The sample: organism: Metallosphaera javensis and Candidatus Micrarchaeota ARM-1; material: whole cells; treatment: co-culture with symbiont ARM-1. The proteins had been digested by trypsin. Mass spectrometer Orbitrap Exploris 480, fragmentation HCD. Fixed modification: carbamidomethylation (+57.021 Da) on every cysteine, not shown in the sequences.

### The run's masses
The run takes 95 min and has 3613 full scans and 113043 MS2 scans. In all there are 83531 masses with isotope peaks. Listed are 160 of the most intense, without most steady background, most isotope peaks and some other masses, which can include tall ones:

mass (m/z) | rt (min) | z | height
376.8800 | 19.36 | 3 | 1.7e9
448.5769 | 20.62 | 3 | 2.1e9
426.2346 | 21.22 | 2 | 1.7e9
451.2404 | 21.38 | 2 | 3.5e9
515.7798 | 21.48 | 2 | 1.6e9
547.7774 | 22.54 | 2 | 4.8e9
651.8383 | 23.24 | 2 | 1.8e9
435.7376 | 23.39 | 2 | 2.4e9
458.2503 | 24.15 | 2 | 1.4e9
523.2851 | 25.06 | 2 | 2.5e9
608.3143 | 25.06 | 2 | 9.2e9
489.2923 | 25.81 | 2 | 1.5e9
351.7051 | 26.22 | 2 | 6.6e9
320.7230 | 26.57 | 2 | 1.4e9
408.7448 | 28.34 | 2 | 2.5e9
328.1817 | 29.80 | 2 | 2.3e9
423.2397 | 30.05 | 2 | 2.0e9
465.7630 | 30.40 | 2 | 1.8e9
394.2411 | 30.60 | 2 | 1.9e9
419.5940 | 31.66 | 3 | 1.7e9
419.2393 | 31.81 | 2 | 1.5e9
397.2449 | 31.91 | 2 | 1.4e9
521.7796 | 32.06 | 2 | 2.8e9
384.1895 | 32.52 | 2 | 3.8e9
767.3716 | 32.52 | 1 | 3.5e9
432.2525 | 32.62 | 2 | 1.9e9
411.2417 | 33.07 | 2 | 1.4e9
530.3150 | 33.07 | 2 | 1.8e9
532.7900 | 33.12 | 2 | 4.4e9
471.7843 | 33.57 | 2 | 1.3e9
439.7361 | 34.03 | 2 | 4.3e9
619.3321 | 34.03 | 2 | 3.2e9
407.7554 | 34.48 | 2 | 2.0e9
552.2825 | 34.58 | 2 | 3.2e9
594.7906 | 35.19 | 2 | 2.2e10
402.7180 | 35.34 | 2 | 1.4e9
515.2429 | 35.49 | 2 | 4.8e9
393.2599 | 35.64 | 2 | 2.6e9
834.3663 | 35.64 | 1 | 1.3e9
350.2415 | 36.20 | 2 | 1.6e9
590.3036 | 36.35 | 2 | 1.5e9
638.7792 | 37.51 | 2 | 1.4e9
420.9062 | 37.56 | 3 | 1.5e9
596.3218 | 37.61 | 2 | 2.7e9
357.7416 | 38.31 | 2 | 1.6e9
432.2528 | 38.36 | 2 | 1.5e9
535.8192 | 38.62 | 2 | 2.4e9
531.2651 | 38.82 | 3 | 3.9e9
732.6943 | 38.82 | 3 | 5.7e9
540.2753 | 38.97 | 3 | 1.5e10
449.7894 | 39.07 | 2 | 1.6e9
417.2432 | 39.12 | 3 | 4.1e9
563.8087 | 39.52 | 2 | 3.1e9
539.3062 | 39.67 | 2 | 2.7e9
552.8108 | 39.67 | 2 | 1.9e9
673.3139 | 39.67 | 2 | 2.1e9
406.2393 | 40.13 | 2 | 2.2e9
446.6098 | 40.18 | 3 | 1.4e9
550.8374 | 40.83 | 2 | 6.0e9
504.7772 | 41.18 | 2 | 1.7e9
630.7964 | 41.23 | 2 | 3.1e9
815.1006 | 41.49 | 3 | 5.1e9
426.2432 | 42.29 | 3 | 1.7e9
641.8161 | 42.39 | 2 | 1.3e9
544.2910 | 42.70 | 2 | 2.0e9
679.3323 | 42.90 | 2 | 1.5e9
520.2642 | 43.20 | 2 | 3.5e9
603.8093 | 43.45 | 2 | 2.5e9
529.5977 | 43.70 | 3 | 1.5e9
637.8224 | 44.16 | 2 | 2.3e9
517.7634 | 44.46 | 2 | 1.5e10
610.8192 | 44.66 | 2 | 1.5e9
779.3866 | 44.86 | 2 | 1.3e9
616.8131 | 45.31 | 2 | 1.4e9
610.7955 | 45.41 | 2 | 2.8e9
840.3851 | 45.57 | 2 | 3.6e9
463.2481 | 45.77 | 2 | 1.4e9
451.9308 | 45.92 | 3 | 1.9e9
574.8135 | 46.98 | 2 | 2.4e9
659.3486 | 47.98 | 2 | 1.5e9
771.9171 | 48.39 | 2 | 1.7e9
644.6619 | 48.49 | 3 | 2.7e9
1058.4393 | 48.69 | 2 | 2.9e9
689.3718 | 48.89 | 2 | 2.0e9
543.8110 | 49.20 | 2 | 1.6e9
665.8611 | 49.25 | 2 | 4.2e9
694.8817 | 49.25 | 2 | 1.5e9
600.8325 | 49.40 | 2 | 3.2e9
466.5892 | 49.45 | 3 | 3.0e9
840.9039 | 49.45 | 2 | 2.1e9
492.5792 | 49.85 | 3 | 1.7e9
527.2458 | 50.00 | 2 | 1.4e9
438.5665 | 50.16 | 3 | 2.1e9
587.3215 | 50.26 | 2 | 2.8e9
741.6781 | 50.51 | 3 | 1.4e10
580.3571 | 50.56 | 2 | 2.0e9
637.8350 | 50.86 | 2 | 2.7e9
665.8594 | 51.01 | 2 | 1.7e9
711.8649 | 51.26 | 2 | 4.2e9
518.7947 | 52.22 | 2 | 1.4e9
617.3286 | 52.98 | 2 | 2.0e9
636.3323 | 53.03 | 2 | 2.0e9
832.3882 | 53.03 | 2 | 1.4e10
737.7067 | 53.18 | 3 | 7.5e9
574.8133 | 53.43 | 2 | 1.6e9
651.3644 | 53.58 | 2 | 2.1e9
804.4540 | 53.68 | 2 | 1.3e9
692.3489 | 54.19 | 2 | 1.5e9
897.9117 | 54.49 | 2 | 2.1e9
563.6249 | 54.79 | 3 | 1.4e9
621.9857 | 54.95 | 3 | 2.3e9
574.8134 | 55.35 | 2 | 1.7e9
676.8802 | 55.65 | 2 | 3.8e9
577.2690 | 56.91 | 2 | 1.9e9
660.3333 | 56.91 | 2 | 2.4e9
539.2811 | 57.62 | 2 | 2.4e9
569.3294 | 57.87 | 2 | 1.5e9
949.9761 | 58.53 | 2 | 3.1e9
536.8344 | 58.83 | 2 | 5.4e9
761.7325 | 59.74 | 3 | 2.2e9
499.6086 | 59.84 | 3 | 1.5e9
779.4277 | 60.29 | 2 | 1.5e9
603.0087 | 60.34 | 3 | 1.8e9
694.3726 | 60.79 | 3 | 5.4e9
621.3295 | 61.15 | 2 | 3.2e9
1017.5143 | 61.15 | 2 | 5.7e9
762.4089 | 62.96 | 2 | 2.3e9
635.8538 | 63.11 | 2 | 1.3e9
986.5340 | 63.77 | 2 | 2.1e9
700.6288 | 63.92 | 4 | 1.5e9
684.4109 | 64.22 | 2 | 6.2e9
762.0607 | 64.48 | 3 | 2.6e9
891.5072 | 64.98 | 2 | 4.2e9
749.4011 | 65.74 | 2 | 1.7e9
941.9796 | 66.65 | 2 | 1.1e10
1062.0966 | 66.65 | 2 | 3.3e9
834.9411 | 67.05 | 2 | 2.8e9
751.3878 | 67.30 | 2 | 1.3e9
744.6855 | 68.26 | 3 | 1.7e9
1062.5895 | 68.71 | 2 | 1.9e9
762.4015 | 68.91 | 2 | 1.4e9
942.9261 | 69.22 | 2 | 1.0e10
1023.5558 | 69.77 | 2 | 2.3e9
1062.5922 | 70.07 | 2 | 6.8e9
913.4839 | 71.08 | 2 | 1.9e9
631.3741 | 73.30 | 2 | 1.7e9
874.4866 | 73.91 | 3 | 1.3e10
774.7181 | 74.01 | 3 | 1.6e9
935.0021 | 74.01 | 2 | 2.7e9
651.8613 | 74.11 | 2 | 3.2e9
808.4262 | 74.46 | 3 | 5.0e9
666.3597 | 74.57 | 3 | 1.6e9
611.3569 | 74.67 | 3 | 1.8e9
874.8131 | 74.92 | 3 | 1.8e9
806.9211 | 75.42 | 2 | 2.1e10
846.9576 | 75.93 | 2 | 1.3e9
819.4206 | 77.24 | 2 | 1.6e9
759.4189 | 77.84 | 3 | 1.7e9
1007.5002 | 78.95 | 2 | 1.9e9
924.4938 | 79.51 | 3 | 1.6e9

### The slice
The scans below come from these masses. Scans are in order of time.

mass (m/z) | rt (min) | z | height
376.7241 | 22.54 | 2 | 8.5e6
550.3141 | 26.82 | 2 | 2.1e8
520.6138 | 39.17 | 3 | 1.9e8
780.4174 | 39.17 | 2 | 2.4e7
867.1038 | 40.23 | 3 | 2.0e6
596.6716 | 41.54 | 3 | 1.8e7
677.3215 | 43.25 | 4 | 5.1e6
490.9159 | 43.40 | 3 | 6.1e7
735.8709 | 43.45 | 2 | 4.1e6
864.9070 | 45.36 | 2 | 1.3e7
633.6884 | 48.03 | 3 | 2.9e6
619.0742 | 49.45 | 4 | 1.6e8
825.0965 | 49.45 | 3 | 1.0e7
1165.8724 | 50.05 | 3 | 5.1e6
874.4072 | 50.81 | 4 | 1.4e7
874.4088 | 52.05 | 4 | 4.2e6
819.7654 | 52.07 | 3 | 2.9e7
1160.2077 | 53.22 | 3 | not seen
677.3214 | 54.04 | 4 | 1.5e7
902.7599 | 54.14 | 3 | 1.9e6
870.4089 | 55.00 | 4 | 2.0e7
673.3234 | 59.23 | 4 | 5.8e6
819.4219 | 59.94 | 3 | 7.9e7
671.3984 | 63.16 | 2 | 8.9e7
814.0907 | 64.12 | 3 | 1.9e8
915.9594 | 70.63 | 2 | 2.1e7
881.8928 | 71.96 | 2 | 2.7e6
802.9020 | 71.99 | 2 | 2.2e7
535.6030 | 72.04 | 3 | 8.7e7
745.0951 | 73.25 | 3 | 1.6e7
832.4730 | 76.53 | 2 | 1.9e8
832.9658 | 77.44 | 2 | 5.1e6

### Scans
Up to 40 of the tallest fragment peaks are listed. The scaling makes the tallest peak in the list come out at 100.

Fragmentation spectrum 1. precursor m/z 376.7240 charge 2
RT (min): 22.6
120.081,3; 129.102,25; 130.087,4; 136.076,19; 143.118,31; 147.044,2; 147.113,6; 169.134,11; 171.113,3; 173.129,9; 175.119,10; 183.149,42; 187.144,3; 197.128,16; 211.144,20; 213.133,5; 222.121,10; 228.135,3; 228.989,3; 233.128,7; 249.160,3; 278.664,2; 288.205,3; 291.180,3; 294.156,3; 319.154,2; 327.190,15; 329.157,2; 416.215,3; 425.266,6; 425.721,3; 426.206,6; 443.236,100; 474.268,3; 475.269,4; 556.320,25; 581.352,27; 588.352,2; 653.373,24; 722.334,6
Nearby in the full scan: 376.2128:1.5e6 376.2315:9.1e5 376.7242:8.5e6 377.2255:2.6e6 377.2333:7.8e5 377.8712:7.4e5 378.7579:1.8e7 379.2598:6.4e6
What each peak is:
y_1	175.12
y_4	443.24
y_4^2	222.12
y_5	556.32
y_5^2	278.66
y_6	653.37
y_6^2	327.19
b_2	197.13
y_3-NH3	329.16
y_4-NH3	426.21
a_2	169.13
internal PL-CO	183.15
internal PL	211.14
First choice: VPLPNGR
Match confidence: strong

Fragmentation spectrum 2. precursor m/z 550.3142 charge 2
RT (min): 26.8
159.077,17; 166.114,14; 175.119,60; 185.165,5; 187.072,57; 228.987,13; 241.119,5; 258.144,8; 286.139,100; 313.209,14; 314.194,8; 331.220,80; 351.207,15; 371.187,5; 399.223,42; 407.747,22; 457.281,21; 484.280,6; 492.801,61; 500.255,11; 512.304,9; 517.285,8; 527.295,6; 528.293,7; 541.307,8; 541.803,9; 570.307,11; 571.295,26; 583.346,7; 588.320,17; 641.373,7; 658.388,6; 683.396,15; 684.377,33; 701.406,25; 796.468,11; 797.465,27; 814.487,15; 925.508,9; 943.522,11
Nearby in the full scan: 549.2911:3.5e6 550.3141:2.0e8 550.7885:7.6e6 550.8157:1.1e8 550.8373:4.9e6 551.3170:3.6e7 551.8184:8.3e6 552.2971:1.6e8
What each peak is:
y_1	175.12
y_2	331.22
y_4	517.29
y_5	588.32
y_6	701.41
y_6^2	351.21
y_7	814.49
y_7^2	407.75
y_8^2	457.28
y_9^2	492.80
b_2	187.07
b_3	286.14
b_4	399.22
b_5	512.30
b_6	583.35
b_9	925.51
y_2-H2O	313.21
y_2-NH3	314.19
y_4-NH3	500.26
y_5-H2O	570.31
y_5-NH3	571.30
y_6-H2O	683.40
y_6-NH3	684.38
y_7-NH3	797.47
a_2	159.08
a_3	258.14
precursor-H2O^2	541.31
precursor-NH3^2	541.80
First choice: DAVILAADRR
Match confidence: very strong

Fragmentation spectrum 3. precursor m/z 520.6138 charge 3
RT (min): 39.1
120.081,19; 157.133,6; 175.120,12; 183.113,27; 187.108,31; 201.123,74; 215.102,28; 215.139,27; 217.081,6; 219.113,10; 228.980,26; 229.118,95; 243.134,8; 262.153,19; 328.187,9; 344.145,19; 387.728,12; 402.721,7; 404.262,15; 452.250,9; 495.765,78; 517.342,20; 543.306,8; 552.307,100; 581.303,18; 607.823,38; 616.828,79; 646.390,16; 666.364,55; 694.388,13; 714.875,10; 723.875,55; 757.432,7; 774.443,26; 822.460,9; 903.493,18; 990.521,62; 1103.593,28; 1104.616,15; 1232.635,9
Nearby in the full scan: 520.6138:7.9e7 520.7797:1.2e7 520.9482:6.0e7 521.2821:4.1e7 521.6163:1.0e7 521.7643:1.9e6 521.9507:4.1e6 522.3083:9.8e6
What each peak is: no assignments
First choice: not identified

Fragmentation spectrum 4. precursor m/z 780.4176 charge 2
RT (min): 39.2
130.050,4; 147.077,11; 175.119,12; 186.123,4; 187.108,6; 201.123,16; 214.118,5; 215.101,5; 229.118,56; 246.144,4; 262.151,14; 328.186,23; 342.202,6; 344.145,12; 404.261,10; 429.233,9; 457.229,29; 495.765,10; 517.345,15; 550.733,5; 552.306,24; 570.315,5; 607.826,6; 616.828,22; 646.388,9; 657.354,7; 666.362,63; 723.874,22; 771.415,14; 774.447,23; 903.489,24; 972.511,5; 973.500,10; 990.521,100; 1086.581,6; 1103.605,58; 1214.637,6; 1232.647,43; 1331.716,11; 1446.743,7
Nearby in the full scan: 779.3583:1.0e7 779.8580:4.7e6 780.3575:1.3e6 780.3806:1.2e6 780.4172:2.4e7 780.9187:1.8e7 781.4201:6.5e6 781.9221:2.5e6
What each peak is: no assignments
First choice: not identified

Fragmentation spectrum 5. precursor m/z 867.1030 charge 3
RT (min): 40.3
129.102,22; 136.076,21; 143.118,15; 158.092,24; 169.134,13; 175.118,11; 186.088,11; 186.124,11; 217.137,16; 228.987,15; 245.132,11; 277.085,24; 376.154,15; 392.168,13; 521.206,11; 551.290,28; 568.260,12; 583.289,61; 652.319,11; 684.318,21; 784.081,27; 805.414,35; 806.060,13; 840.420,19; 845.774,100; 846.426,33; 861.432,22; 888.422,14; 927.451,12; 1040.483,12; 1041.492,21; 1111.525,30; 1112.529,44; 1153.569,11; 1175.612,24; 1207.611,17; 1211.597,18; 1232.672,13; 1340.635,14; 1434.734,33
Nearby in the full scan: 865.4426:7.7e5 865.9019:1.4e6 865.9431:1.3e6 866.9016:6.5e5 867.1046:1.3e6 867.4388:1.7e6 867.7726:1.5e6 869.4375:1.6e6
What each peak is:
y_1	175.12
y_9^2	583.29
y_11^2	684.32
y_21^2	1207.61
y_21^3	805.41
b_2	186.09
b_12	1232.67
b_14	1434.73
y_7-CH4SO	888.42
y_9-CH4SO^2	551.29
y_11-CH4SO^2	652.32
y_21-CH4SO^2	1175.61
a_2	158.09
precursor-CH4SO^3	845.77
precursor-NH3^3	861.43
internal VM(+15.99)E	376.15
First choice: NAPANLGRPILDSDAK(+14.02)VM(+15.99)EECLR
Match confidence: very weak
Other contenders: NAPANLGRPILDSDAKVM(+15.99)E(+14.02)ECLR [very weak]; NAPANLGRPILDSDAKVM(+15.99)EE(+14.02)CLR [very weak]
The fragments leave the site open.

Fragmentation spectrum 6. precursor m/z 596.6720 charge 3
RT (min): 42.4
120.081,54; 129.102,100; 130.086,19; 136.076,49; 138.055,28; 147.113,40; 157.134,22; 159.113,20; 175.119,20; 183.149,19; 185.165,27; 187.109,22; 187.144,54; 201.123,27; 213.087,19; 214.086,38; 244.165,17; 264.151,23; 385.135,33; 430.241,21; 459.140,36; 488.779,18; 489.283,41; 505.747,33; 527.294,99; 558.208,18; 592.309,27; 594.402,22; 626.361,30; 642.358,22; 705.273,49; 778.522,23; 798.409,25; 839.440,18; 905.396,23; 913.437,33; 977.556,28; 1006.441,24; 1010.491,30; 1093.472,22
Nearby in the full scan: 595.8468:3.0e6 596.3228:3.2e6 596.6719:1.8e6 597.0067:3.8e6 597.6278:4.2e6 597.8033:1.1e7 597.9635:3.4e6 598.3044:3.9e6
What each peak is:
y_1	175.12
y_4	430.24
y_5	527.29
y_5^2	264.15
y_6	626.36
y_8	798.41
y_9	913.44
y_10	1010.49
y_10^2	505.75
b_6	594.40
b_8	778.52
a_2	129.10
internal PDGD	385.14
First choice: GVKPVLLAPDGDVPPGTR
Match confidence: strong

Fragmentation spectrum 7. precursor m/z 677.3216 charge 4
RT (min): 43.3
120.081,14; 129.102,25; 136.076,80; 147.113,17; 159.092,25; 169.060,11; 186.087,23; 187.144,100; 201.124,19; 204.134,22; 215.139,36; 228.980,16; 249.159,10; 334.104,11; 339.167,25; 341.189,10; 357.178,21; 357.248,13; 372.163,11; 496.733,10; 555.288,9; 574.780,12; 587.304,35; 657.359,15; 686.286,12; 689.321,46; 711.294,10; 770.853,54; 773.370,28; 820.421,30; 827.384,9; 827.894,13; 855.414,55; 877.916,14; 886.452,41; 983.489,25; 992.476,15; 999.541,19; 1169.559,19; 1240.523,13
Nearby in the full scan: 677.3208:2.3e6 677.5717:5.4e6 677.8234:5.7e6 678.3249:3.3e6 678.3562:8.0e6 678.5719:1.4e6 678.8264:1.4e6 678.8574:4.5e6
What each peak is:
y_1	147.11
y_2	204.13
y_3	341.19
y_8	855.41
y_9	992.48
y_9^2	496.73
y_11^2	574.78
y_14^2	689.32
y_15^2	770.85
y_16^2	827.38
y_17^2	877.92
b_2	215.14
b_6	711.29
y_1-H2O	129.10
a_2	187.14
internal GEM(+15.99)	334.10
immonium Y	136.08
First choice: TLYGEM(+15.99)IQTLYGGDGVHPMQSAHGK
Match confidence: very strong

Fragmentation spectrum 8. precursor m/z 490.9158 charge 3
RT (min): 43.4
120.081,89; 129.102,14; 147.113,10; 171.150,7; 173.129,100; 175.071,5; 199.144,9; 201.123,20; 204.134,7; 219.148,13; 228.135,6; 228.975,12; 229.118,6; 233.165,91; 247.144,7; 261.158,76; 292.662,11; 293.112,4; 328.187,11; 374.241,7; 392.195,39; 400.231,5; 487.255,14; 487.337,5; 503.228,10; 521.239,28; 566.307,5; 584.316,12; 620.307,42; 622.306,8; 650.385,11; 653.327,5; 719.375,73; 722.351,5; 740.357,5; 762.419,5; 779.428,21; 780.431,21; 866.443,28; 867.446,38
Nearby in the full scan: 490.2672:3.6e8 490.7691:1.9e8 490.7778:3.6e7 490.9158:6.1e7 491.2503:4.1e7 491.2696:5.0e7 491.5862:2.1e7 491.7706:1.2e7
What each peak is:
y_4	400.23
y_6	584.32
y_6^2	292.66
b_6	653.33
b_7	740.36
b_12^2	620.31
y_6-H2O	566.31
b_7-H2O	722.35
a_2	175.07
immonium F	120.08
First choice: DSTIHVSFPSAPGR
Match confidence: strong

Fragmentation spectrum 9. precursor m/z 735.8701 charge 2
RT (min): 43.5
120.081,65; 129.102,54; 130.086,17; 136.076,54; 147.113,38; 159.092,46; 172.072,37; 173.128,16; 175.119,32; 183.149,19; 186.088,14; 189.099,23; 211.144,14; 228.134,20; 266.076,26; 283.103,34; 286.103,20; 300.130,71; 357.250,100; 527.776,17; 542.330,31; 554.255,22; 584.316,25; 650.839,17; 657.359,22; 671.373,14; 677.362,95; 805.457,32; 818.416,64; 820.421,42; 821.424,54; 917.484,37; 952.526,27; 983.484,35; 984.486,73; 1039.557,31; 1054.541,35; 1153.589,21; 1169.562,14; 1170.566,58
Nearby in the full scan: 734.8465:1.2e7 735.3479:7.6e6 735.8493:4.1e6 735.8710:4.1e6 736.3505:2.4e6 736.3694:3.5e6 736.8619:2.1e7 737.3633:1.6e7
What each peak is:
y_1	175.12
y_6	584.32
y_8	818.42
y_9	917.48
y_10	1054.54
y_10^2	527.78
b_5	554.26
b_9	984.49
b_3-H2O	286.10
immonium F	120.08
First choice: DSTIHVSFPSAPGR
Match confidence: strong

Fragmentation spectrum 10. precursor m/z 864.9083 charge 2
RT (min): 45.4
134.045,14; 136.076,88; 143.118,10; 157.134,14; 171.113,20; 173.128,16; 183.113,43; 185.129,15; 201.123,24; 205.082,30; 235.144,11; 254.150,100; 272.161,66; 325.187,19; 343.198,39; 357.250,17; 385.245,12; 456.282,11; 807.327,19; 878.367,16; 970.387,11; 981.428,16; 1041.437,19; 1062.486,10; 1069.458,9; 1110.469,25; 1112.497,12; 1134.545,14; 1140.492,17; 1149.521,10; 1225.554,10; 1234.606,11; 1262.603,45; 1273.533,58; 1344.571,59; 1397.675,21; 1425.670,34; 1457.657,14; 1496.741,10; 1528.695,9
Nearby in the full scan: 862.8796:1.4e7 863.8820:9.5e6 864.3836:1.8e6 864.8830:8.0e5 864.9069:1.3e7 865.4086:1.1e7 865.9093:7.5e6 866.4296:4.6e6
What each peak is:
y_1	134.05
y_2	205.08
y_8	981.43
y_9	1110.47
y_10	1273.53
y_11	1344.57
y_12	1457.66
y_13	1528.70
b_2	201.12
b_3	272.16
b_4	385.25
b_5	456.28
b_10	1134.55
b_11	1262.60
b_12	1425.67
b_2-H2O	183.11
b_3-H2O	254.15
a_2	173.13
a_4	357.25
a_11	1234.61
a_12	1397.68
internal VA-CO	143.12
internal AL-CO	157.13
internal VA	171.11
internal AL	185.13
internal SALA	343.20
immonium Y	136.08
First choice: ISALAYEDRDQYVAD
Match confidence: very strong

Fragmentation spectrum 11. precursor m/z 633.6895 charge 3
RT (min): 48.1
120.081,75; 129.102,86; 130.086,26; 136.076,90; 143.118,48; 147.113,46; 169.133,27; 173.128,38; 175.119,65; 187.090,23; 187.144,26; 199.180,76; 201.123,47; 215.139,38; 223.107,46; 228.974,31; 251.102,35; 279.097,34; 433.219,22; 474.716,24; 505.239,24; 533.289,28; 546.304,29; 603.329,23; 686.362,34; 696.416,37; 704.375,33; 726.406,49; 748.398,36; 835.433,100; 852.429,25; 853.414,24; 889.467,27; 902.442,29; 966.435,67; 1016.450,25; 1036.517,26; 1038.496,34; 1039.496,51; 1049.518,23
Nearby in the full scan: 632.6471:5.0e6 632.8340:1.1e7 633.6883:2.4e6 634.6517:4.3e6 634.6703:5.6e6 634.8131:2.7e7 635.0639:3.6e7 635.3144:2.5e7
What each peak is:
y_1	147.11
b_6	696.42
y_1-H2O	129.10
y_1-NH3	130.09
First choice: RTPDLLPLCHPIPLEK
Match confidence: weak
Other contenders: TPDKNSVAKVAELLTNAK [very weak]
Different peptides fit this precursor.

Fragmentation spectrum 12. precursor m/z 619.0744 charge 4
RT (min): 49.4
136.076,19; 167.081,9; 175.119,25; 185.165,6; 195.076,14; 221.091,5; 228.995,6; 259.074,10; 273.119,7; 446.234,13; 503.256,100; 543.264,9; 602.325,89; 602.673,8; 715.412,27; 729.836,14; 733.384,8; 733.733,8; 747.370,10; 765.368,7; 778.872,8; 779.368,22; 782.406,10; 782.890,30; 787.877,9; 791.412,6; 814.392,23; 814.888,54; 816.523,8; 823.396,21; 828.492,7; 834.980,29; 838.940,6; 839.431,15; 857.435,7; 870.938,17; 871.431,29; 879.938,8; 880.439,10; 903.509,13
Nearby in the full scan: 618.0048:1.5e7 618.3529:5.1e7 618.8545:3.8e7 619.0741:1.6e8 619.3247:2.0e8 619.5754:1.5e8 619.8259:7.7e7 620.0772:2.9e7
What each peak is:
y_1	175.12
y_4	446.23
y_5	503.26
y_6	602.33
y_7	715.41
y_8	828.49
y_17^2	834.98
y_18^2	903.51
y_18^3	602.67
y_22^3	782.41
b_14^2	787.88
b_15^2	823.40
b_16^2	879.94
y_2-NH3	273.12
b_2-NH3	259.07
b_13-NH3^2	729.84
b_14-H2O^2	778.87
b_14-NH3^2	779.37
b_15-H2O^2	814.39
b_15-NH3^2	814.89
b_16-H2O^2	870.94
b_16-NH3^2	871.43
immonium Y	136.08
b_16^2 M+1	880.44
First choice: QM(+15.99)YTQHGGVRPFGVALIVGGVDR
Match confidence: strong

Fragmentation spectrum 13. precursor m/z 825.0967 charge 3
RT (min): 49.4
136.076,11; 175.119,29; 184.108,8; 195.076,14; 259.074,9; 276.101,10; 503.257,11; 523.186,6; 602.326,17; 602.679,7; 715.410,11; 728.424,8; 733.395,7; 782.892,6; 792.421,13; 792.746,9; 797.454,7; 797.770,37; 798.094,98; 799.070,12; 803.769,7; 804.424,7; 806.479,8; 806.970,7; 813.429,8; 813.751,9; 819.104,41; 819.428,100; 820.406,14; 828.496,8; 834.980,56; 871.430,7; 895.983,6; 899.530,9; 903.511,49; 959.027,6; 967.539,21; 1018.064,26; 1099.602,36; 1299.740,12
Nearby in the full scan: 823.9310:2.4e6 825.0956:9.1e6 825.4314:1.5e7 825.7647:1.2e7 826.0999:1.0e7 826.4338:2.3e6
Same neutral mass as scan 12, in a different charge state and at about the same time. The peaks in common include scan 12's y_1, y_5, y_6, y_7, y_8, y_17^2 and y_18^2.
What each peak is:
y_1	175.12
y_5	503.26
y_6	602.33
y_7	715.41
y_8	828.50
y_9	899.53
y_13	1299.74
y_14^2	728.42
y_17^2	834.98
y_18^2	903.51
y_19^2	967.54
y_20^2	1018.06
y_21^2	1099.60
y_21^3	733.40
b_2	276.10
y_19-NH3^2	959.03
b_2-NH3	259.07
b_4-NH3	523.19
b_16-NH3^2	871.43
precursor-CH4SO^3	803.77
precursor-NH3^3	819.43
immonium Y	136.08
First choice: QM(+15.99)YTQHGGVRPFGVALIVGGVDR
Match confidence: very strong

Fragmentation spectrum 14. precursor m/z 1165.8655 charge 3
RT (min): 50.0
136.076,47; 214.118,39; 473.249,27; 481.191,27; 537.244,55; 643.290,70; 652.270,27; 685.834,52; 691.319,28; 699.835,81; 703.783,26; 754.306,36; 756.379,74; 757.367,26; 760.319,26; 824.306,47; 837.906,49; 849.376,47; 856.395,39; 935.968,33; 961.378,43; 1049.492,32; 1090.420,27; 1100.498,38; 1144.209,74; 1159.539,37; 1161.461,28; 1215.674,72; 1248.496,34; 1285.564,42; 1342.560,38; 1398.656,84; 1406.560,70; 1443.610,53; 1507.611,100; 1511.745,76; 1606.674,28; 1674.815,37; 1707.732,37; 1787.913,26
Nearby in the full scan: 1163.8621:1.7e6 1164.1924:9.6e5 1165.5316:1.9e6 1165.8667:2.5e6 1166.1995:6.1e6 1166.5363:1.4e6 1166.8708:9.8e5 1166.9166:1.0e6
What each peak is:
y_5	537.24
y_6	652.27
y_9	961.38
y_9^2	481.19
y_10	1090.42
y_11	1161.46
y_12	1248.50
y_14	1406.56
y_14^2	703.78
y_15	1507.61
y_15^2	754.31
y_16	1606.67
y_17	1707.73
b_2	214.12
b_10	1100.50
b_12	1285.56
b_12^2	643.29
b_13	1398.66
b_13^2	699.84
b_14	1511.75
b_14^2	756.38
b_15	1674.82
b_15^2	837.91
y_5-CH4SO	473.25
y_8-CH4SO	760.32
y_14-CH4SO	1342.56
y_15-CH4SO	1443.61
b_13-NH3^2	691.32
b_17-H2O^2	935.97
precursor-CH4SO^3	1144.21
precursor-H2O^3	1159.54
immonium Y	136.08
First choice: VNVNTGDREDQGILYLTVTGTSAEHGDDGM(+15.99)TGR picked at isotope +1
Match confidence: strong

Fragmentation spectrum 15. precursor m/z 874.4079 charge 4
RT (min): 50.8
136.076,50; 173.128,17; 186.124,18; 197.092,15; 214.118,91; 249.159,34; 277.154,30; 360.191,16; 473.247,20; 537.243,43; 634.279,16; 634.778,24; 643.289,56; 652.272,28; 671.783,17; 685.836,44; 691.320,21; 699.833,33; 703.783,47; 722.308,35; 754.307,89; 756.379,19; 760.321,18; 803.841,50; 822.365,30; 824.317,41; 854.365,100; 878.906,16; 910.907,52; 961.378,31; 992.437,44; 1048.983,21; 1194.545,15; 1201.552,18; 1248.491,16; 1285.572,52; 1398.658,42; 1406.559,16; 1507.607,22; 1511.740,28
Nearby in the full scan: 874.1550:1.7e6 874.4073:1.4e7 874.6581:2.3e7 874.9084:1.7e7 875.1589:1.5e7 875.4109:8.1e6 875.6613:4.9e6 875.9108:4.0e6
What each peak is:
y_5	537.24
y_6	652.27
y_8	824.32
y_9	961.38
y_12	1248.49
y_14	1406.56
y_14^2	703.78
y_15	1507.61
y_15^2	754.31
y_16^2	803.84
y_17^2	854.37
y_18^2	910.91
y_19^2	992.44
y_20^2	1048.98
b_2	214.12
b_12	1285.57
b_12^2	643.29
b_13	1398.66
b_13^2	699.83
b_14	1511.74
b_14^2	756.38
y_5-CH4SO	473.25
y_8-CH4SO	760.32
y_14-CH4SO^2	671.78
y_15-CH4SO^2	722.31
y_17-CH4SO^2	822.37
y_18-CH4SO^2	878.91
b_2-NH3	197.09
b_12-NH3^2	634.78
b_13-NH3^2	691.32
a_2	186.12
internal LY-CO	249.16
internal LY	277.15
immonium Y	136.08
First choice: VNVNTGDREDQGILYLTVTGTSAEHGDDGM(+15.99)TGR
Match confidence: strong

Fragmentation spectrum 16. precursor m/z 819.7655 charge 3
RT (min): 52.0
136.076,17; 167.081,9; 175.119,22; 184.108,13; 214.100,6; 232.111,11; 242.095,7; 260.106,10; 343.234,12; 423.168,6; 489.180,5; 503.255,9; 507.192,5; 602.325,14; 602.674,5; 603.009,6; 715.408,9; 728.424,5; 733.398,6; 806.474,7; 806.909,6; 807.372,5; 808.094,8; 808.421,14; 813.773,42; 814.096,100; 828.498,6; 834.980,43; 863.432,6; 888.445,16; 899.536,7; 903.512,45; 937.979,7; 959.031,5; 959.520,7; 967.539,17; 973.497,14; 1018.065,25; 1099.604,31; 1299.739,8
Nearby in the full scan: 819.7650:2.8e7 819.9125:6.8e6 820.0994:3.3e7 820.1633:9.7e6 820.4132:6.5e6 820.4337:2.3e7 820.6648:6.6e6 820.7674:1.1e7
Relative to scan 13, the neutral mass is about 15.99 Da lighter. Shared peaks include that scan's y_13, y_14^2, y_17^2, y_18^2, y_19^2, y_20^2, y_21^2 and y_21^3. Shifted by that mass: that scan's b_2 to 260.11.
What each peak is:
y_1	175.12
y_5	503.26
y_6	602.33
y_7	715.41
y_8	828.50
y_9	899.54
y_13	1299.74
y_14^2	728.42
y_16^2	806.47
y_17^2	834.98
y_18^2	903.51
y_19^2	967.54
y_20^2	1018.07
y_21^2	1099.60
y_21^3	733.40
b_2	260.11
b_3	423.17
y_19-NH3^2	959.03
b_2-H2O	242.10
b_4-NH3	507.19
b_16-NH3^2	863.43
a_2	232.11
precursor-H2O^3	813.77
precursor-NH3^3	814.10
immonium Y	136.08
First choice: QMYTQHGGVRPFGVALIVGGVDR
Match confidence: very strong

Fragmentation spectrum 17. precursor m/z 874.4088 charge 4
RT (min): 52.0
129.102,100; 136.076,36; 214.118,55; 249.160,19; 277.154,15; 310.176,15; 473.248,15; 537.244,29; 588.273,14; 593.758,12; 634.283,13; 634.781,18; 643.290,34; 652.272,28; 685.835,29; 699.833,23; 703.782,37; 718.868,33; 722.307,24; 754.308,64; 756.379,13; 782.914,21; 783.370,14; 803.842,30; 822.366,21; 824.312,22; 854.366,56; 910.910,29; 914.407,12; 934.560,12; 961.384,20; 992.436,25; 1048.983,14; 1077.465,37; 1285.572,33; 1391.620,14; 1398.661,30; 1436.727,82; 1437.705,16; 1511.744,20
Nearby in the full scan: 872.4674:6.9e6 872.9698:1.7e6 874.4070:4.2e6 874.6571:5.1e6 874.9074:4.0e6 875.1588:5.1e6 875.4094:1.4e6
The same precursor as scan 15. Recurring here: that scan's y_9, y_14^2, y_15^2, y_16^2, y_17^2, y_18^2, y_19^2 and y_20^2.
What each peak is:
y_5	537.24
y_6	652.27
y_8	824.31
y_9	961.38
y_14^2	703.78
y_15^2	754.31
y_16^2	803.84
y_17^2	854.37
y_18^2	910.91
y_19^2	992.44
y_20^2	1048.98
b_2	214.12
b_12	1285.57
b_12^2	643.29
b_13	1398.66
b_13^2	699.83
b_14	1511.74
b_14^2	756.38
y_5-CH4SO	473.25
y_6-CH4SO	588.27
y_15-CH4SO^2	722.31
y_17-CH4SO^2	822.37
b_12-H2O^2	634.28
b_12-NH3^2	634.78
internal LY-CO	249.16
internal LY	277.15
immonium Y	136.08
First choice: VNVNTGDREDQGILYLTVTGTSAEHGDDGM(+15.99)TGR
Match confidence: strong

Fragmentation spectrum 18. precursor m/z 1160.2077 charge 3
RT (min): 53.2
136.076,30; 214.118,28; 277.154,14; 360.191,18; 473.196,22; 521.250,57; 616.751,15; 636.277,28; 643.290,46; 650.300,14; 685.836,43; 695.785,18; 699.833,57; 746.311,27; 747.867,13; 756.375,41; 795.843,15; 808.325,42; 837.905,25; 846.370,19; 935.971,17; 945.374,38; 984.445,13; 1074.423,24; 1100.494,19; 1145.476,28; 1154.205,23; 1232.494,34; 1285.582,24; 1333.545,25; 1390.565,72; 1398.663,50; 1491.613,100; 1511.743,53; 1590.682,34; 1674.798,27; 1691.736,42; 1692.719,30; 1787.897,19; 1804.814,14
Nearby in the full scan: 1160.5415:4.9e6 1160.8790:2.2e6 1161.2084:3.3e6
Compared with scan 15, this peptide measures about 16.00 Da lighter. Shared peaks include that scan's b_2, b_12, b_12^2, b_13, b_13^2, b_14 and b_14^2. Moved by the same mass: that scan's y_5 to 521.25, y_6 to 636.28, y_8 to 808.33, y_12 to 1232.49, y_14 to 1390.57.
What each peak is:
y_5	521.25
y_6	636.28
y_8	808.33
y_9^2	473.20
y_10	1074.42
y_12	1232.49
y_12^2	616.75
y_13	1333.55
y_14	1390.57
y_14^2	695.79
y_15	1491.61
y_15^2	746.31
y_16	1590.68
y_16^2	795.84
y_17	1691.74
y_17^2	846.37
y_18	1804.81
y_19^2	984.45
b_2	214.12
b_10	1100.49
b_12	1285.58
b_12^2	643.29
b_13	1398.66
b_13^2	699.83
b_14	1511.74
b_14^2	756.38
b_15	1674.80
b_15^2	837.91
b_16	1787.90
b_14-NH3^2	747.87
b_17-H2O^2	935.97
precursor-H2O^3	1154.21
internal LY	277.15
immonium Y	136.08
First choice: VNVNTGDREDQGILYLTVTGTSAEHGDDGMTGR
Match confidence: very strong

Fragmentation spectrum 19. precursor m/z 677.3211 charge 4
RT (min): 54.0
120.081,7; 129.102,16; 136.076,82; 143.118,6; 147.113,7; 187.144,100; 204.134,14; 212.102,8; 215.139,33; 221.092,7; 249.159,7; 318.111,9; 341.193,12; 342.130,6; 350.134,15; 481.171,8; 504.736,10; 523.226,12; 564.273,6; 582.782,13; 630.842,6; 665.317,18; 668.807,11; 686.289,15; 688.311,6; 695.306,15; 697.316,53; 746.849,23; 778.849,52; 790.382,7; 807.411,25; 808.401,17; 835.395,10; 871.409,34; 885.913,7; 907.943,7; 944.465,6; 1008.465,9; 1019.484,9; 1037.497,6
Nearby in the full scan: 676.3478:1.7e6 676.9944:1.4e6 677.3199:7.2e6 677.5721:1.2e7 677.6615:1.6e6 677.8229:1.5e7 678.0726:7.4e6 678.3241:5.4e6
The same precursor as scan 7, but 11 min later. A modification may sit on another residue here, which would move the fragments between the two sites. Recurring here: that scan's b_2, y_1, y_2 and y_3.
What each peak is:
y_1	147.11
y_2	204.13
y_3	341.19
y_8	871.41
y_9	1008.47
y_9^2	504.74
y_11^2	582.78
y_13^2	668.81
y_14^2	697.32
y_15^2	778.85
y_16^2	835.40
y_17^2	885.91
b_2	215.14
b_6	695.31
b_9	1037.50
y_1-H2O	129.10
y_8-CH4SO	807.41
y_9-CH4SO	944.47
y_14-CH4SO^2	665.32
y_14-H2O^2	688.31
y_15-CH4SO^2	746.85
b_7-H2O	790.38
b_9-H2O	1019.48
a_2	187.14
internal YG	221.09
internal GEM	318.11
internal YGE	350.13
immonium Y	136.08
First choice: TLYGEMIQTLYGGDGVHPM(+15.99)QSAHGK
Match confidence: very strong

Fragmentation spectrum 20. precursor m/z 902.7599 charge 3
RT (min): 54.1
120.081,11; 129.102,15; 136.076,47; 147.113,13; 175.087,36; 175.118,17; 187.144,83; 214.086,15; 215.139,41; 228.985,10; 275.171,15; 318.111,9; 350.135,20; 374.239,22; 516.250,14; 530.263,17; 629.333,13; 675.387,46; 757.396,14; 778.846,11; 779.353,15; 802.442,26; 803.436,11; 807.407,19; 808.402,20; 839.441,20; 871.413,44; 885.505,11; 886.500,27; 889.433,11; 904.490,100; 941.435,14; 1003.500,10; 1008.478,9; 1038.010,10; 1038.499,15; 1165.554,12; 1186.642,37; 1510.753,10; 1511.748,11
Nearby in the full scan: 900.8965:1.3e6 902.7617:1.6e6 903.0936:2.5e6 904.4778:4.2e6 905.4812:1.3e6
Same neutral mass as scan 19, at another charge and at about the same time. Shared peaks include that scan's b_2, y_1, y_8, y_9 and y_15^2.
What each peak is:
y_1	147.11
y_8	871.41
y_9	1008.48
y_15^2	778.85
b_2	215.14
b_7	808.40
y_1-H2O	129.10
y_8-CH4SO	807.41
y_18-NH3^2	941.44
a_2	187.14
internal GEM	318.11
internal YGE	350.14
immonium Y	136.08
y_15^2 M+1	779.35
First choice: TLYGEMIQTLYGGDGVHPM(+15.99)QSAHGK
Match confidence: strong

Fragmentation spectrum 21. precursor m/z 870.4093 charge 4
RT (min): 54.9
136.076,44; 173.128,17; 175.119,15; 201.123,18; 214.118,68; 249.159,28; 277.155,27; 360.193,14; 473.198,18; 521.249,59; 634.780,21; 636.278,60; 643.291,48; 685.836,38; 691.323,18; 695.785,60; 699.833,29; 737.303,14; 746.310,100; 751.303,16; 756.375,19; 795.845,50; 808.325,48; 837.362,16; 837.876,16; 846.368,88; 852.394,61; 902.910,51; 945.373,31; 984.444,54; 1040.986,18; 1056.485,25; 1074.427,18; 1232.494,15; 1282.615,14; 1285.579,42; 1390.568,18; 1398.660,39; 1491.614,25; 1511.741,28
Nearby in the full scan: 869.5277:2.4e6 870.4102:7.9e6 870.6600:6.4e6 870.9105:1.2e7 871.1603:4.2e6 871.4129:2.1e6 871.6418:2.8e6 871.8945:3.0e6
Same neutral mass as scan 18, in a different charge state, but 2 min later. The peaks in common include scan 18's y_12, y_14, y_14^2, y_15, y_15^2, y_16^2, y_17^2 and y_19^2.
What each peak is:
y_1	175.12
y_5	521.25
y_6	636.28
y_7	751.30
y_8	808.33
y_9^2	473.20
y_10	1074.43
y_12	1232.49
y_14	1390.57
y_14^2	695.79
y_15	1491.61
y_15^2	746.31
y_16^2	795.85
y_17^2	846.37
y_18^2	902.91
y_19^2	984.44
y_20^2	1040.99
b_2	214.12
b_12	1285.58
b_12^2	643.29
b_13	1398.66
b_13^2	699.83
b_14	1511.74
b_14^2	756.38
y_15-H2O^2	737.30
y_17-H2O^2	837.36
b_12-NH3^2	634.78
b_13-NH3^2	691.32
internal TV-CO	173.13
internal TV	201.12
internal LY-CO	249.16
internal LY	277.16
immonium Y	136.08
First choice: VNVNTGDREDQGILYLTVTGTSAEHGDDGMTGR
Match confidence: very strong

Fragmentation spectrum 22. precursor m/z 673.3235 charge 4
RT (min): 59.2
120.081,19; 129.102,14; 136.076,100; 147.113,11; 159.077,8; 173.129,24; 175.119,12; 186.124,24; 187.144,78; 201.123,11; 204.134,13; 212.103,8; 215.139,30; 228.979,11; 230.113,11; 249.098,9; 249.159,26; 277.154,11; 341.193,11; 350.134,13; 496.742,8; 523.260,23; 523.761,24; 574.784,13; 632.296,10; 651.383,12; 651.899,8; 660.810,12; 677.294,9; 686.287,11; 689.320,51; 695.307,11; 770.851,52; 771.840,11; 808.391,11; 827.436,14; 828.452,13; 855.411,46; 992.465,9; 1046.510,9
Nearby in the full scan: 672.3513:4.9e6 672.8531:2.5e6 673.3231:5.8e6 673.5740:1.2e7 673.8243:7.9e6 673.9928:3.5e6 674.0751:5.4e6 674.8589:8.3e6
Relative to scan 19, the neutral mass is about 15.99 Da lighter. Recurring here: scan 19's b_2, b_6, y_1, y_2 and y_3. Moved by the same mass, divided by the ion's charge: scan 19's y_8 to 855.41, y_9 to 992.47, y_9^2 to 496.74, y_11^2 to 574.78, y_13^2 to 660.81.
What each peak is:
y_1	147.11
y_2	204.13
y_3	341.19
y_8	855.41
y_9	992.47
y_9^2	496.74
y_11^2	574.78
y_12^2	632.30
y_13^2	660.81
y_14^2	689.32
y_15^2	770.85
b_2	215.14
b_6	695.31
b_7	808.39
y_1-H2O	129.10
y_2-H2O	186.12
b_6-H2O	677.29
a_2	187.14
internal SA	159.08
internal QT-H2O	212.10
internal QT	230.11
internal LY-CO	249.16
internal LY	277.15
internal YGE	350.13
immonium Y	136.08
First choice: TLYGEMIQTLYGGDGVHPMQSAHGK
Match confidence: very strong

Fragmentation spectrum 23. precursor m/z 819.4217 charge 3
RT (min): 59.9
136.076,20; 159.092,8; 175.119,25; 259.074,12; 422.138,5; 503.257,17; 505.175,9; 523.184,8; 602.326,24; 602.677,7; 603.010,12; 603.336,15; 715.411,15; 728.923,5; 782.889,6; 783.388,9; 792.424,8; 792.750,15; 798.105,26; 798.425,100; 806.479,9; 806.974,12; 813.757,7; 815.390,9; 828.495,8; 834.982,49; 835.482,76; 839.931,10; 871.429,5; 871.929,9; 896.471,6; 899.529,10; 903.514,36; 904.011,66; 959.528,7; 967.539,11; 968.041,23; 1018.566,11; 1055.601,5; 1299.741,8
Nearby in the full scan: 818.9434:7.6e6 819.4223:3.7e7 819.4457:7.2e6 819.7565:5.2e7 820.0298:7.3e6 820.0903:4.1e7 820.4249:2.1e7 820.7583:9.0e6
Relative to scan 13, this peptide measures about 17.03 Da lighter. The peaks in common include scan 13's y_6, y_7, y_8, y_9, y_13, y_17^2, y_18^2 and y_19^2. Moved by the same mass: scan 13's b_2 to 259.07.
What each peak is:
y_1	175.12
y_5	503.26
y_6	602.33
y_7	715.41
y_8	828.50
y_9	899.53
y_13	1299.74
y_17^2	834.98
y_18^2	903.51
y_19^2	967.54
b_2	259.07
b_3	422.14
b_4	523.18
b_16^2	871.43
b_4-H2O	505.18
immonium Y	136.08
y_17^2 M+1	835.48
b_16^2 M+1	871.93
y_18^2 M+1	904.01
y_19^2 M+1	968.04
First choice: (-17.03)-QM(+15.99)YTQHGGVRPFGVALIVGGVDR
Match confidence: very strong

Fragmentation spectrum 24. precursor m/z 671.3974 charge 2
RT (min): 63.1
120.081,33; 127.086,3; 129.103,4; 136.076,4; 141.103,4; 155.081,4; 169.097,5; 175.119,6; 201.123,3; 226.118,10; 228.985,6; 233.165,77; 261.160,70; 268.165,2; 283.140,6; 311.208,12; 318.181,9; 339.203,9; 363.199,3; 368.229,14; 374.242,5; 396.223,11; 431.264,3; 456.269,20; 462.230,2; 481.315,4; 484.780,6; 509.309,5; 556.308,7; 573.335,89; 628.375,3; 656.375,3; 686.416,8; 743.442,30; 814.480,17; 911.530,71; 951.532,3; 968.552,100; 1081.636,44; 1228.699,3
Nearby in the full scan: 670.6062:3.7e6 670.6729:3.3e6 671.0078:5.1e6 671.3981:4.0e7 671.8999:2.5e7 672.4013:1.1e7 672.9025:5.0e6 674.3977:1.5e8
What each peak is:
y_1	175.12
y_3	363.20
y_5	573.34
y_6	686.42
y_7	743.44
y_8	814.48
y_9	911.53
y_9^2	456.27
y_10	968.55
y_10^2	484.78
y_11	1081.64
y_12	1228.70
b_2	261.16
b_3	374.24
b_4	431.26
b_7	656.38
y_5-NH3	556.31
y_10-NH3	951.53
a_2	233.17
internal GP-CO	127.09
internal PA-CO	141.10
internal GP	155.08
internal PA	169.10
internal LS	201.12
internal GPA	226.12
internal LGP	268.17
internal GPAG	283.14
internal FLG	318.18
internal LGPA	339.20
immonium F	120.08
First choice: IFLGPAGIPLSTR
Match confidence: very strong

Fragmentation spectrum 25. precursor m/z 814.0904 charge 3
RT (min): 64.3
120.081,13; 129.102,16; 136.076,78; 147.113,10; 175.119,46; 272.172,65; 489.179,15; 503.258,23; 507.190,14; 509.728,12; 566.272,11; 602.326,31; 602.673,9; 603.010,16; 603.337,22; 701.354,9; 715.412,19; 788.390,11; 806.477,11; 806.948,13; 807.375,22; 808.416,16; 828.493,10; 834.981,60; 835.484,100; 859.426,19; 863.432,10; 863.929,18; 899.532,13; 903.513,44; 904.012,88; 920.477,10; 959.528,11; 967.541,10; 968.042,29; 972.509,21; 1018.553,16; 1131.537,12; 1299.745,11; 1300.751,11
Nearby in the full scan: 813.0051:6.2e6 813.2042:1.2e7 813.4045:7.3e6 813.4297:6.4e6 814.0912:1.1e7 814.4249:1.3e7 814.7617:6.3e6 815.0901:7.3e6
Compared with scan 23, this peptide measures about 15.99 Da lighter. Recurring here: that scan's y_6, y_7, y_8, y_9, y_13, y_17^2, y_18^2 and y_19^2. Moved by the same mass, divided by the ion's charge: scan 23's b_4 to 507.19, b_16^2 to 863.43.
What each peak is:
y_1	175.12
y_5	503.26
y_6	602.33
y_7	715.41
y_8	828.49
y_9	899.53
y_13	1299.75
y_16^2	806.48
y_17^2	834.98
y_18^2	903.51
y_19^2	967.54
b_4	507.19
b_16^2	863.43
b_4-H2O	489.18
precursor-NH3^3	808.42
immonium F	120.08
immonium Y	136.08
y_17^2 M+1	835.48
b_16^2 M+1	863.93
y_18^2 M+1	904.01
y_13 M+1	1300.75
First choice: (-17.03)-QMYTQHGGVRPFGVALIVGGVDR
Match confidence: very strong

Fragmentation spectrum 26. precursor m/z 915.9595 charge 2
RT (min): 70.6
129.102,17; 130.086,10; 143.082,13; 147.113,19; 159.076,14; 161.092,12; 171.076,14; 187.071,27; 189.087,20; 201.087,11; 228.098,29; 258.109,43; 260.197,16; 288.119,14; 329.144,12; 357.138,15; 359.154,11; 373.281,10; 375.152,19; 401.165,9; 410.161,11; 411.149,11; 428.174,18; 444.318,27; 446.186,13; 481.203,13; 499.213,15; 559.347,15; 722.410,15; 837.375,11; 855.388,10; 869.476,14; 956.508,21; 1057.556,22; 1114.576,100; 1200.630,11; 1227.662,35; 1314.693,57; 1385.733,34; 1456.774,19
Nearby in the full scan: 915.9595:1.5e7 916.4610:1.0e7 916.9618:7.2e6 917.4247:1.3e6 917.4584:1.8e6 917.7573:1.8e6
What each peak is:
y_1	147.11
y_2	260.20
y_3	373.28
y_4	444.32
y_5	559.35
y_6	722.41
y_7	869.48
y_8	956.51
y_9	1057.56
y_10	1114.58
y_11	1227.66
y_12	1314.69
y_13	1385.73
y_14	1456.77
b_2	189.09
b_4	375.15
b_5	446.19
y_1-H2O	129.10
y_1-NH3	130.09
b_2-H2O	171.08
b_3-H2O	228.10
b_4-H2O	357.14
b_5-H2O	428.17
b_6-H2O	499.21
a_2	161.09
internal AA	143.08
internal TG	159.08
internal GE	187.07
internal EA	201.09
internal GEA	258.11
internal TGE	288.12
internal GEAA	329.14
internal TGEA	359.15
First choice: STGEAASLGTSFYDALLK
Match confidence: very strong

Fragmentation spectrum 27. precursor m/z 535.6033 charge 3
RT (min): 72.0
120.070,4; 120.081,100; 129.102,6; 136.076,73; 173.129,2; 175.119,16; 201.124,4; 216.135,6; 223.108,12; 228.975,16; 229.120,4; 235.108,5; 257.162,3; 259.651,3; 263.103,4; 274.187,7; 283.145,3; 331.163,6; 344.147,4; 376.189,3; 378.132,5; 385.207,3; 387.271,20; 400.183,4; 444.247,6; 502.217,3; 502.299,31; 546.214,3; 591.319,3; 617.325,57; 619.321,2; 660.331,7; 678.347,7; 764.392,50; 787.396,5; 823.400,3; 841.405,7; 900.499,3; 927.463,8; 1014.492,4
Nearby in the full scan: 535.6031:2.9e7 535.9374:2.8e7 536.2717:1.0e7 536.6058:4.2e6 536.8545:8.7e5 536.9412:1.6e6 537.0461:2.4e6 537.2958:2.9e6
What each peak is:
y_1	175.12
y_2	274.19
y_3	387.27
y_4	502.30
y_5	617.33
y_6	764.39
y_7	927.46
y_8	1014.49
b_2	216.14
b_3	331.16
b_4	444.25
b_5	591.32
b_6	678.35
b_7	841.41
y_2-NH3	257.16
b_6-H2O	660.33
b_7-H2O	823.40
internal DI-CO	201.12
internal DI	229.12
internal FS	235.11
internal FD	263.10
internal DDL	344.15
internal DIF	376.19
internal FDD	378.13
immonium F	120.08
immonium Y	136.08
First choice: SKDIFSYFDDLVR
Match confidence: very strong

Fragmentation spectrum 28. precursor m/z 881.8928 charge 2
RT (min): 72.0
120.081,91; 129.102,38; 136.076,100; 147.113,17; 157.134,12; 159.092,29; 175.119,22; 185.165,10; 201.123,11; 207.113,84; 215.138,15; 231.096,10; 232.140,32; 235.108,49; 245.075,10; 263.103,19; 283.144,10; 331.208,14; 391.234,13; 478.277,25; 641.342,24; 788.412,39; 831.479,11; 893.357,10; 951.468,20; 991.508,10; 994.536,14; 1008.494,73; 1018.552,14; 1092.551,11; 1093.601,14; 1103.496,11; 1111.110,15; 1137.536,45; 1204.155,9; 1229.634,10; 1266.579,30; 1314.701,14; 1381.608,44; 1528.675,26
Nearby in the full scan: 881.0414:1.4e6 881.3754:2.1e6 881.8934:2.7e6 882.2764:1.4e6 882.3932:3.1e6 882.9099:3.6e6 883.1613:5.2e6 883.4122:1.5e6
What each peak is:
y_1	175.12
y_2	232.14
y_3	331.21
y_4	478.28
y_5	641.34
y_6	788.41
y_7	951.47
y_8	1008.49
y_9	1137.54
y_10	1266.58
y_11	1381.61
y_12	1528.68
b_2	235.11
a_2	207.11
internal DE	245.08
internal FD	263.10
immonium F	120.08
immonium Y	136.08
First choice: AYFDEEGYFYFVGR
Match confidence: very strong

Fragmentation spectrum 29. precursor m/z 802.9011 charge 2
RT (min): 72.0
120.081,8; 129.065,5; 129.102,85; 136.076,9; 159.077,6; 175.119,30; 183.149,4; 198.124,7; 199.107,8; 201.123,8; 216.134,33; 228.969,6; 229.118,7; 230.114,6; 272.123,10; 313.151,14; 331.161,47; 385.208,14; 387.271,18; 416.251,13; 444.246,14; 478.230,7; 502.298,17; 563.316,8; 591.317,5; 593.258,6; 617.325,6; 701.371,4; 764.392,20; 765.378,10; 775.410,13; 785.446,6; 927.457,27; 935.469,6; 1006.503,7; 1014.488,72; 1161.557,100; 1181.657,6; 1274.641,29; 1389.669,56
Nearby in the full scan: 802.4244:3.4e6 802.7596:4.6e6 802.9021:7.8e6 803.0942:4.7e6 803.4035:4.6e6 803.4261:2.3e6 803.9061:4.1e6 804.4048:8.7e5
The same neutral mass as scan 27, in a different charge state and at about the same time. The peaks in common include that scan's b_5, y_1, y_3, y_4, y_5, y_6, y_7 and y_8.
What each peak is:
y_1	175.12
y_3	387.27
y_4	502.30
y_5	617.33
y_6	764.39
y_7	927.46
y_8	1014.49
y_9	1161.56
y_10	1274.64
y_11	1389.67
b_2	216.13
b_3	331.16
b_4	444.25
b_5	591.32
b_2-H2O	198.12
b_2-NH3	199.11
b_3-H2O	313.15
a_4	416.25
a_5	563.32
internal DI-CO	201.12
internal DI	229.12
immonium F	120.08
immonium Y	136.08
First choice: SKDIFSYFDDLVR
Match confidence: very strong

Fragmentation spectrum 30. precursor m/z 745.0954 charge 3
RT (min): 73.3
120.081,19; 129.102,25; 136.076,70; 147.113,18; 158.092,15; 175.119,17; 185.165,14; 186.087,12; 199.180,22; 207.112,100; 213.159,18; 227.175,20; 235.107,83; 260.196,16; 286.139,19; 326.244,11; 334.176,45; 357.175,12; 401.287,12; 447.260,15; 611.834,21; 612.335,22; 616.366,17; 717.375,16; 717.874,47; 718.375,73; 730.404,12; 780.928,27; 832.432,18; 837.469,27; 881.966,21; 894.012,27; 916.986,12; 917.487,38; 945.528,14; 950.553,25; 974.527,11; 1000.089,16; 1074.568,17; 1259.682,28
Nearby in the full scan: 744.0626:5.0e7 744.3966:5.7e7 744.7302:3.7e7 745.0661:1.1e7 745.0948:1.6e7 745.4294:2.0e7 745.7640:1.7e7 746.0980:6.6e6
What each peak is: no assignments
First choice: none found

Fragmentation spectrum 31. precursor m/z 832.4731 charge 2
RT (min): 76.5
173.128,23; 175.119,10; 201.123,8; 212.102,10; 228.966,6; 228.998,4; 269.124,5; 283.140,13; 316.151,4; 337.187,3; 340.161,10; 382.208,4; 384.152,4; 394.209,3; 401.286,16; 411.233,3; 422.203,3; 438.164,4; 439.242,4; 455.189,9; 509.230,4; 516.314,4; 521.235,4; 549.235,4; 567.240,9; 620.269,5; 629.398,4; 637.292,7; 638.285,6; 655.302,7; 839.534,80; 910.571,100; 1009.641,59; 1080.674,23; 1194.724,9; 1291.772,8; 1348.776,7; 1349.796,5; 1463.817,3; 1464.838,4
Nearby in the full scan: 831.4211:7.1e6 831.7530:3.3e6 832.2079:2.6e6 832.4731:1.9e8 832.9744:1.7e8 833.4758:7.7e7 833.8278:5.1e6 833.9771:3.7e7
What each peak is:
y_1	175.12
y_3	401.29
y_4	516.31
y_5	629.40
y_7	839.53
y_8	910.57
y_9	1009.64
y_10	1080.67
y_11	1194.72
y_12	1291.77
y_14	1463.82
b_2	201.12
b_3	316.15
b_7	655.30
b_6-NH3	567.24
b_7-H2O	637.29
a_2	173.13
internal PN	212.10
internal GPN	269.12
internal PNA	283.14
internal GPNA	340.16
internal PNAV	382.21
internal DGPN	384.15
First choice: SLDGPNAVAPLLDLIR
Match confidence: very strong

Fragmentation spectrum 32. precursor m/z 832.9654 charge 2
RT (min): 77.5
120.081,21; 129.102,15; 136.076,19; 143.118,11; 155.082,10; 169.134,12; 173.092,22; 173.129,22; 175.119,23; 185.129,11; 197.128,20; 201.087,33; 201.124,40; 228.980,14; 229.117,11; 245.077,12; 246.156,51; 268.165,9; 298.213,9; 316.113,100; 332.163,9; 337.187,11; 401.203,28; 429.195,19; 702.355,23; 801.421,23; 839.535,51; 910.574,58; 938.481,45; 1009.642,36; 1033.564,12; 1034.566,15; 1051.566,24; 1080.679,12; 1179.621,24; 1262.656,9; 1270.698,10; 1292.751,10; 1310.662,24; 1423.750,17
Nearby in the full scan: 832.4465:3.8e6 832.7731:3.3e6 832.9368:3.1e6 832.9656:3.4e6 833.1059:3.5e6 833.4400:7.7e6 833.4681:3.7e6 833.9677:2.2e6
Against scan 31, the neutral mass is about 0.98 Da heavier. The peaks in common include that scan's b_2, y_1, y_7, y_8, y_9 and y_10. Moved by the same mass: scan 31's y_12 to 1292.75.
What each peak is:
y_1	175.12
y_7	839.54
y_8	910.57
y_9	1009.64
y_10	1080.68
y_12	1292.75
b_2	201.12
a_2	173.13
internal VAP	268.17
First choice: SLDGPN(+0.98)AVAPLLDLIR
Match confidence: strong

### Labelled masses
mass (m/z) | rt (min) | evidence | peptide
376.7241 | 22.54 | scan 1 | VPLPNGR
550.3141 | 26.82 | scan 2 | DAVILAADRR
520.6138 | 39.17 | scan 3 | unlabelled
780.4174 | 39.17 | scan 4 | unlabelled
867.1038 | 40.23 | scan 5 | NAPANLGRPILDSDAK(+14.02)VM(+15.99)EECLR (only a guess)
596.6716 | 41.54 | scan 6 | GVKPVLLAPDGDVPPGTR
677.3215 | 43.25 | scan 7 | TLYGEM(+15.99)IQTLYGGDGVHPMQSAHGK
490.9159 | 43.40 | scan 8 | DSTIHVSFPSAPGR
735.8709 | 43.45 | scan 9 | DSTIHVSFPSAPGR
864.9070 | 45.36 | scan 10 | ISALAYEDRDQYVAD
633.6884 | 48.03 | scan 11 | RTPDLLPLCHPIPLEK (uncertain)
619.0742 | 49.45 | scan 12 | QM(+15.99)YTQHGGVRPFGVALIVGGVDR
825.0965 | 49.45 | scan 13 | QM(+15.99)YTQHGGVRPFGVALIVGGVDR
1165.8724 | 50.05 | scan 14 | VNVNTGDREDQGILYLTVTGTSAEHGDDGM(+15.99)TGR picked at isotope +1
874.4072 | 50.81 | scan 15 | VNVNTGDREDQGILYLTVTGTSAEHGDDGM(+15.99)TGR
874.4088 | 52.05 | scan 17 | VNVNTGDREDQGILYLTVTGTSAEHGDDGM(+15.99)TGR
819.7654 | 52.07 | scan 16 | QMYTQHGGVRPFGVALIVGGVDR
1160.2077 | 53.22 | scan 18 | VNVNTGDREDQGILYLTVTGTSAEHGDDGMTGR
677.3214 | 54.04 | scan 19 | TLYGEMIQTLYGGDGVHPM(+15.99)QSAHGK
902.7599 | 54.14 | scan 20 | TLYGEMIQTLYGGDGVHPM(+15.99)QSAHGK
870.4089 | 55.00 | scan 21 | VNVNTGDREDQGILYLTVTGTSAEHGDDGMTGR
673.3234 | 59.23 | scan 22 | TLYGEMIQTLYGGDGVHPMQSAHGK
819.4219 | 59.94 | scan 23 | (-17.03)-QM(+15.99)YTQHGGVRPFGVALIVGGVDR
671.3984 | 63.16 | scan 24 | IFLGPAGIPLSTR
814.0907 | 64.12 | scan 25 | (-17.03)-QMYTQHGGVRPFGVALIVGGVDR
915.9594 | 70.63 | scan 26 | STGEAASLGTSFYDALLK
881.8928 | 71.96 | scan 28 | AYFDEEGYFYFVGR
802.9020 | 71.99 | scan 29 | SKDIFSYFDDLVR
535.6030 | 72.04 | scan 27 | SKDIFSYFDDLVR
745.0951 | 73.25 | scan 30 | unlabelled
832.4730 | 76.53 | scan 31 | SLDGPNAVAPLLDLIR
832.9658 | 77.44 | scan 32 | SLDGPN(+0.98)AVAPLLDLIR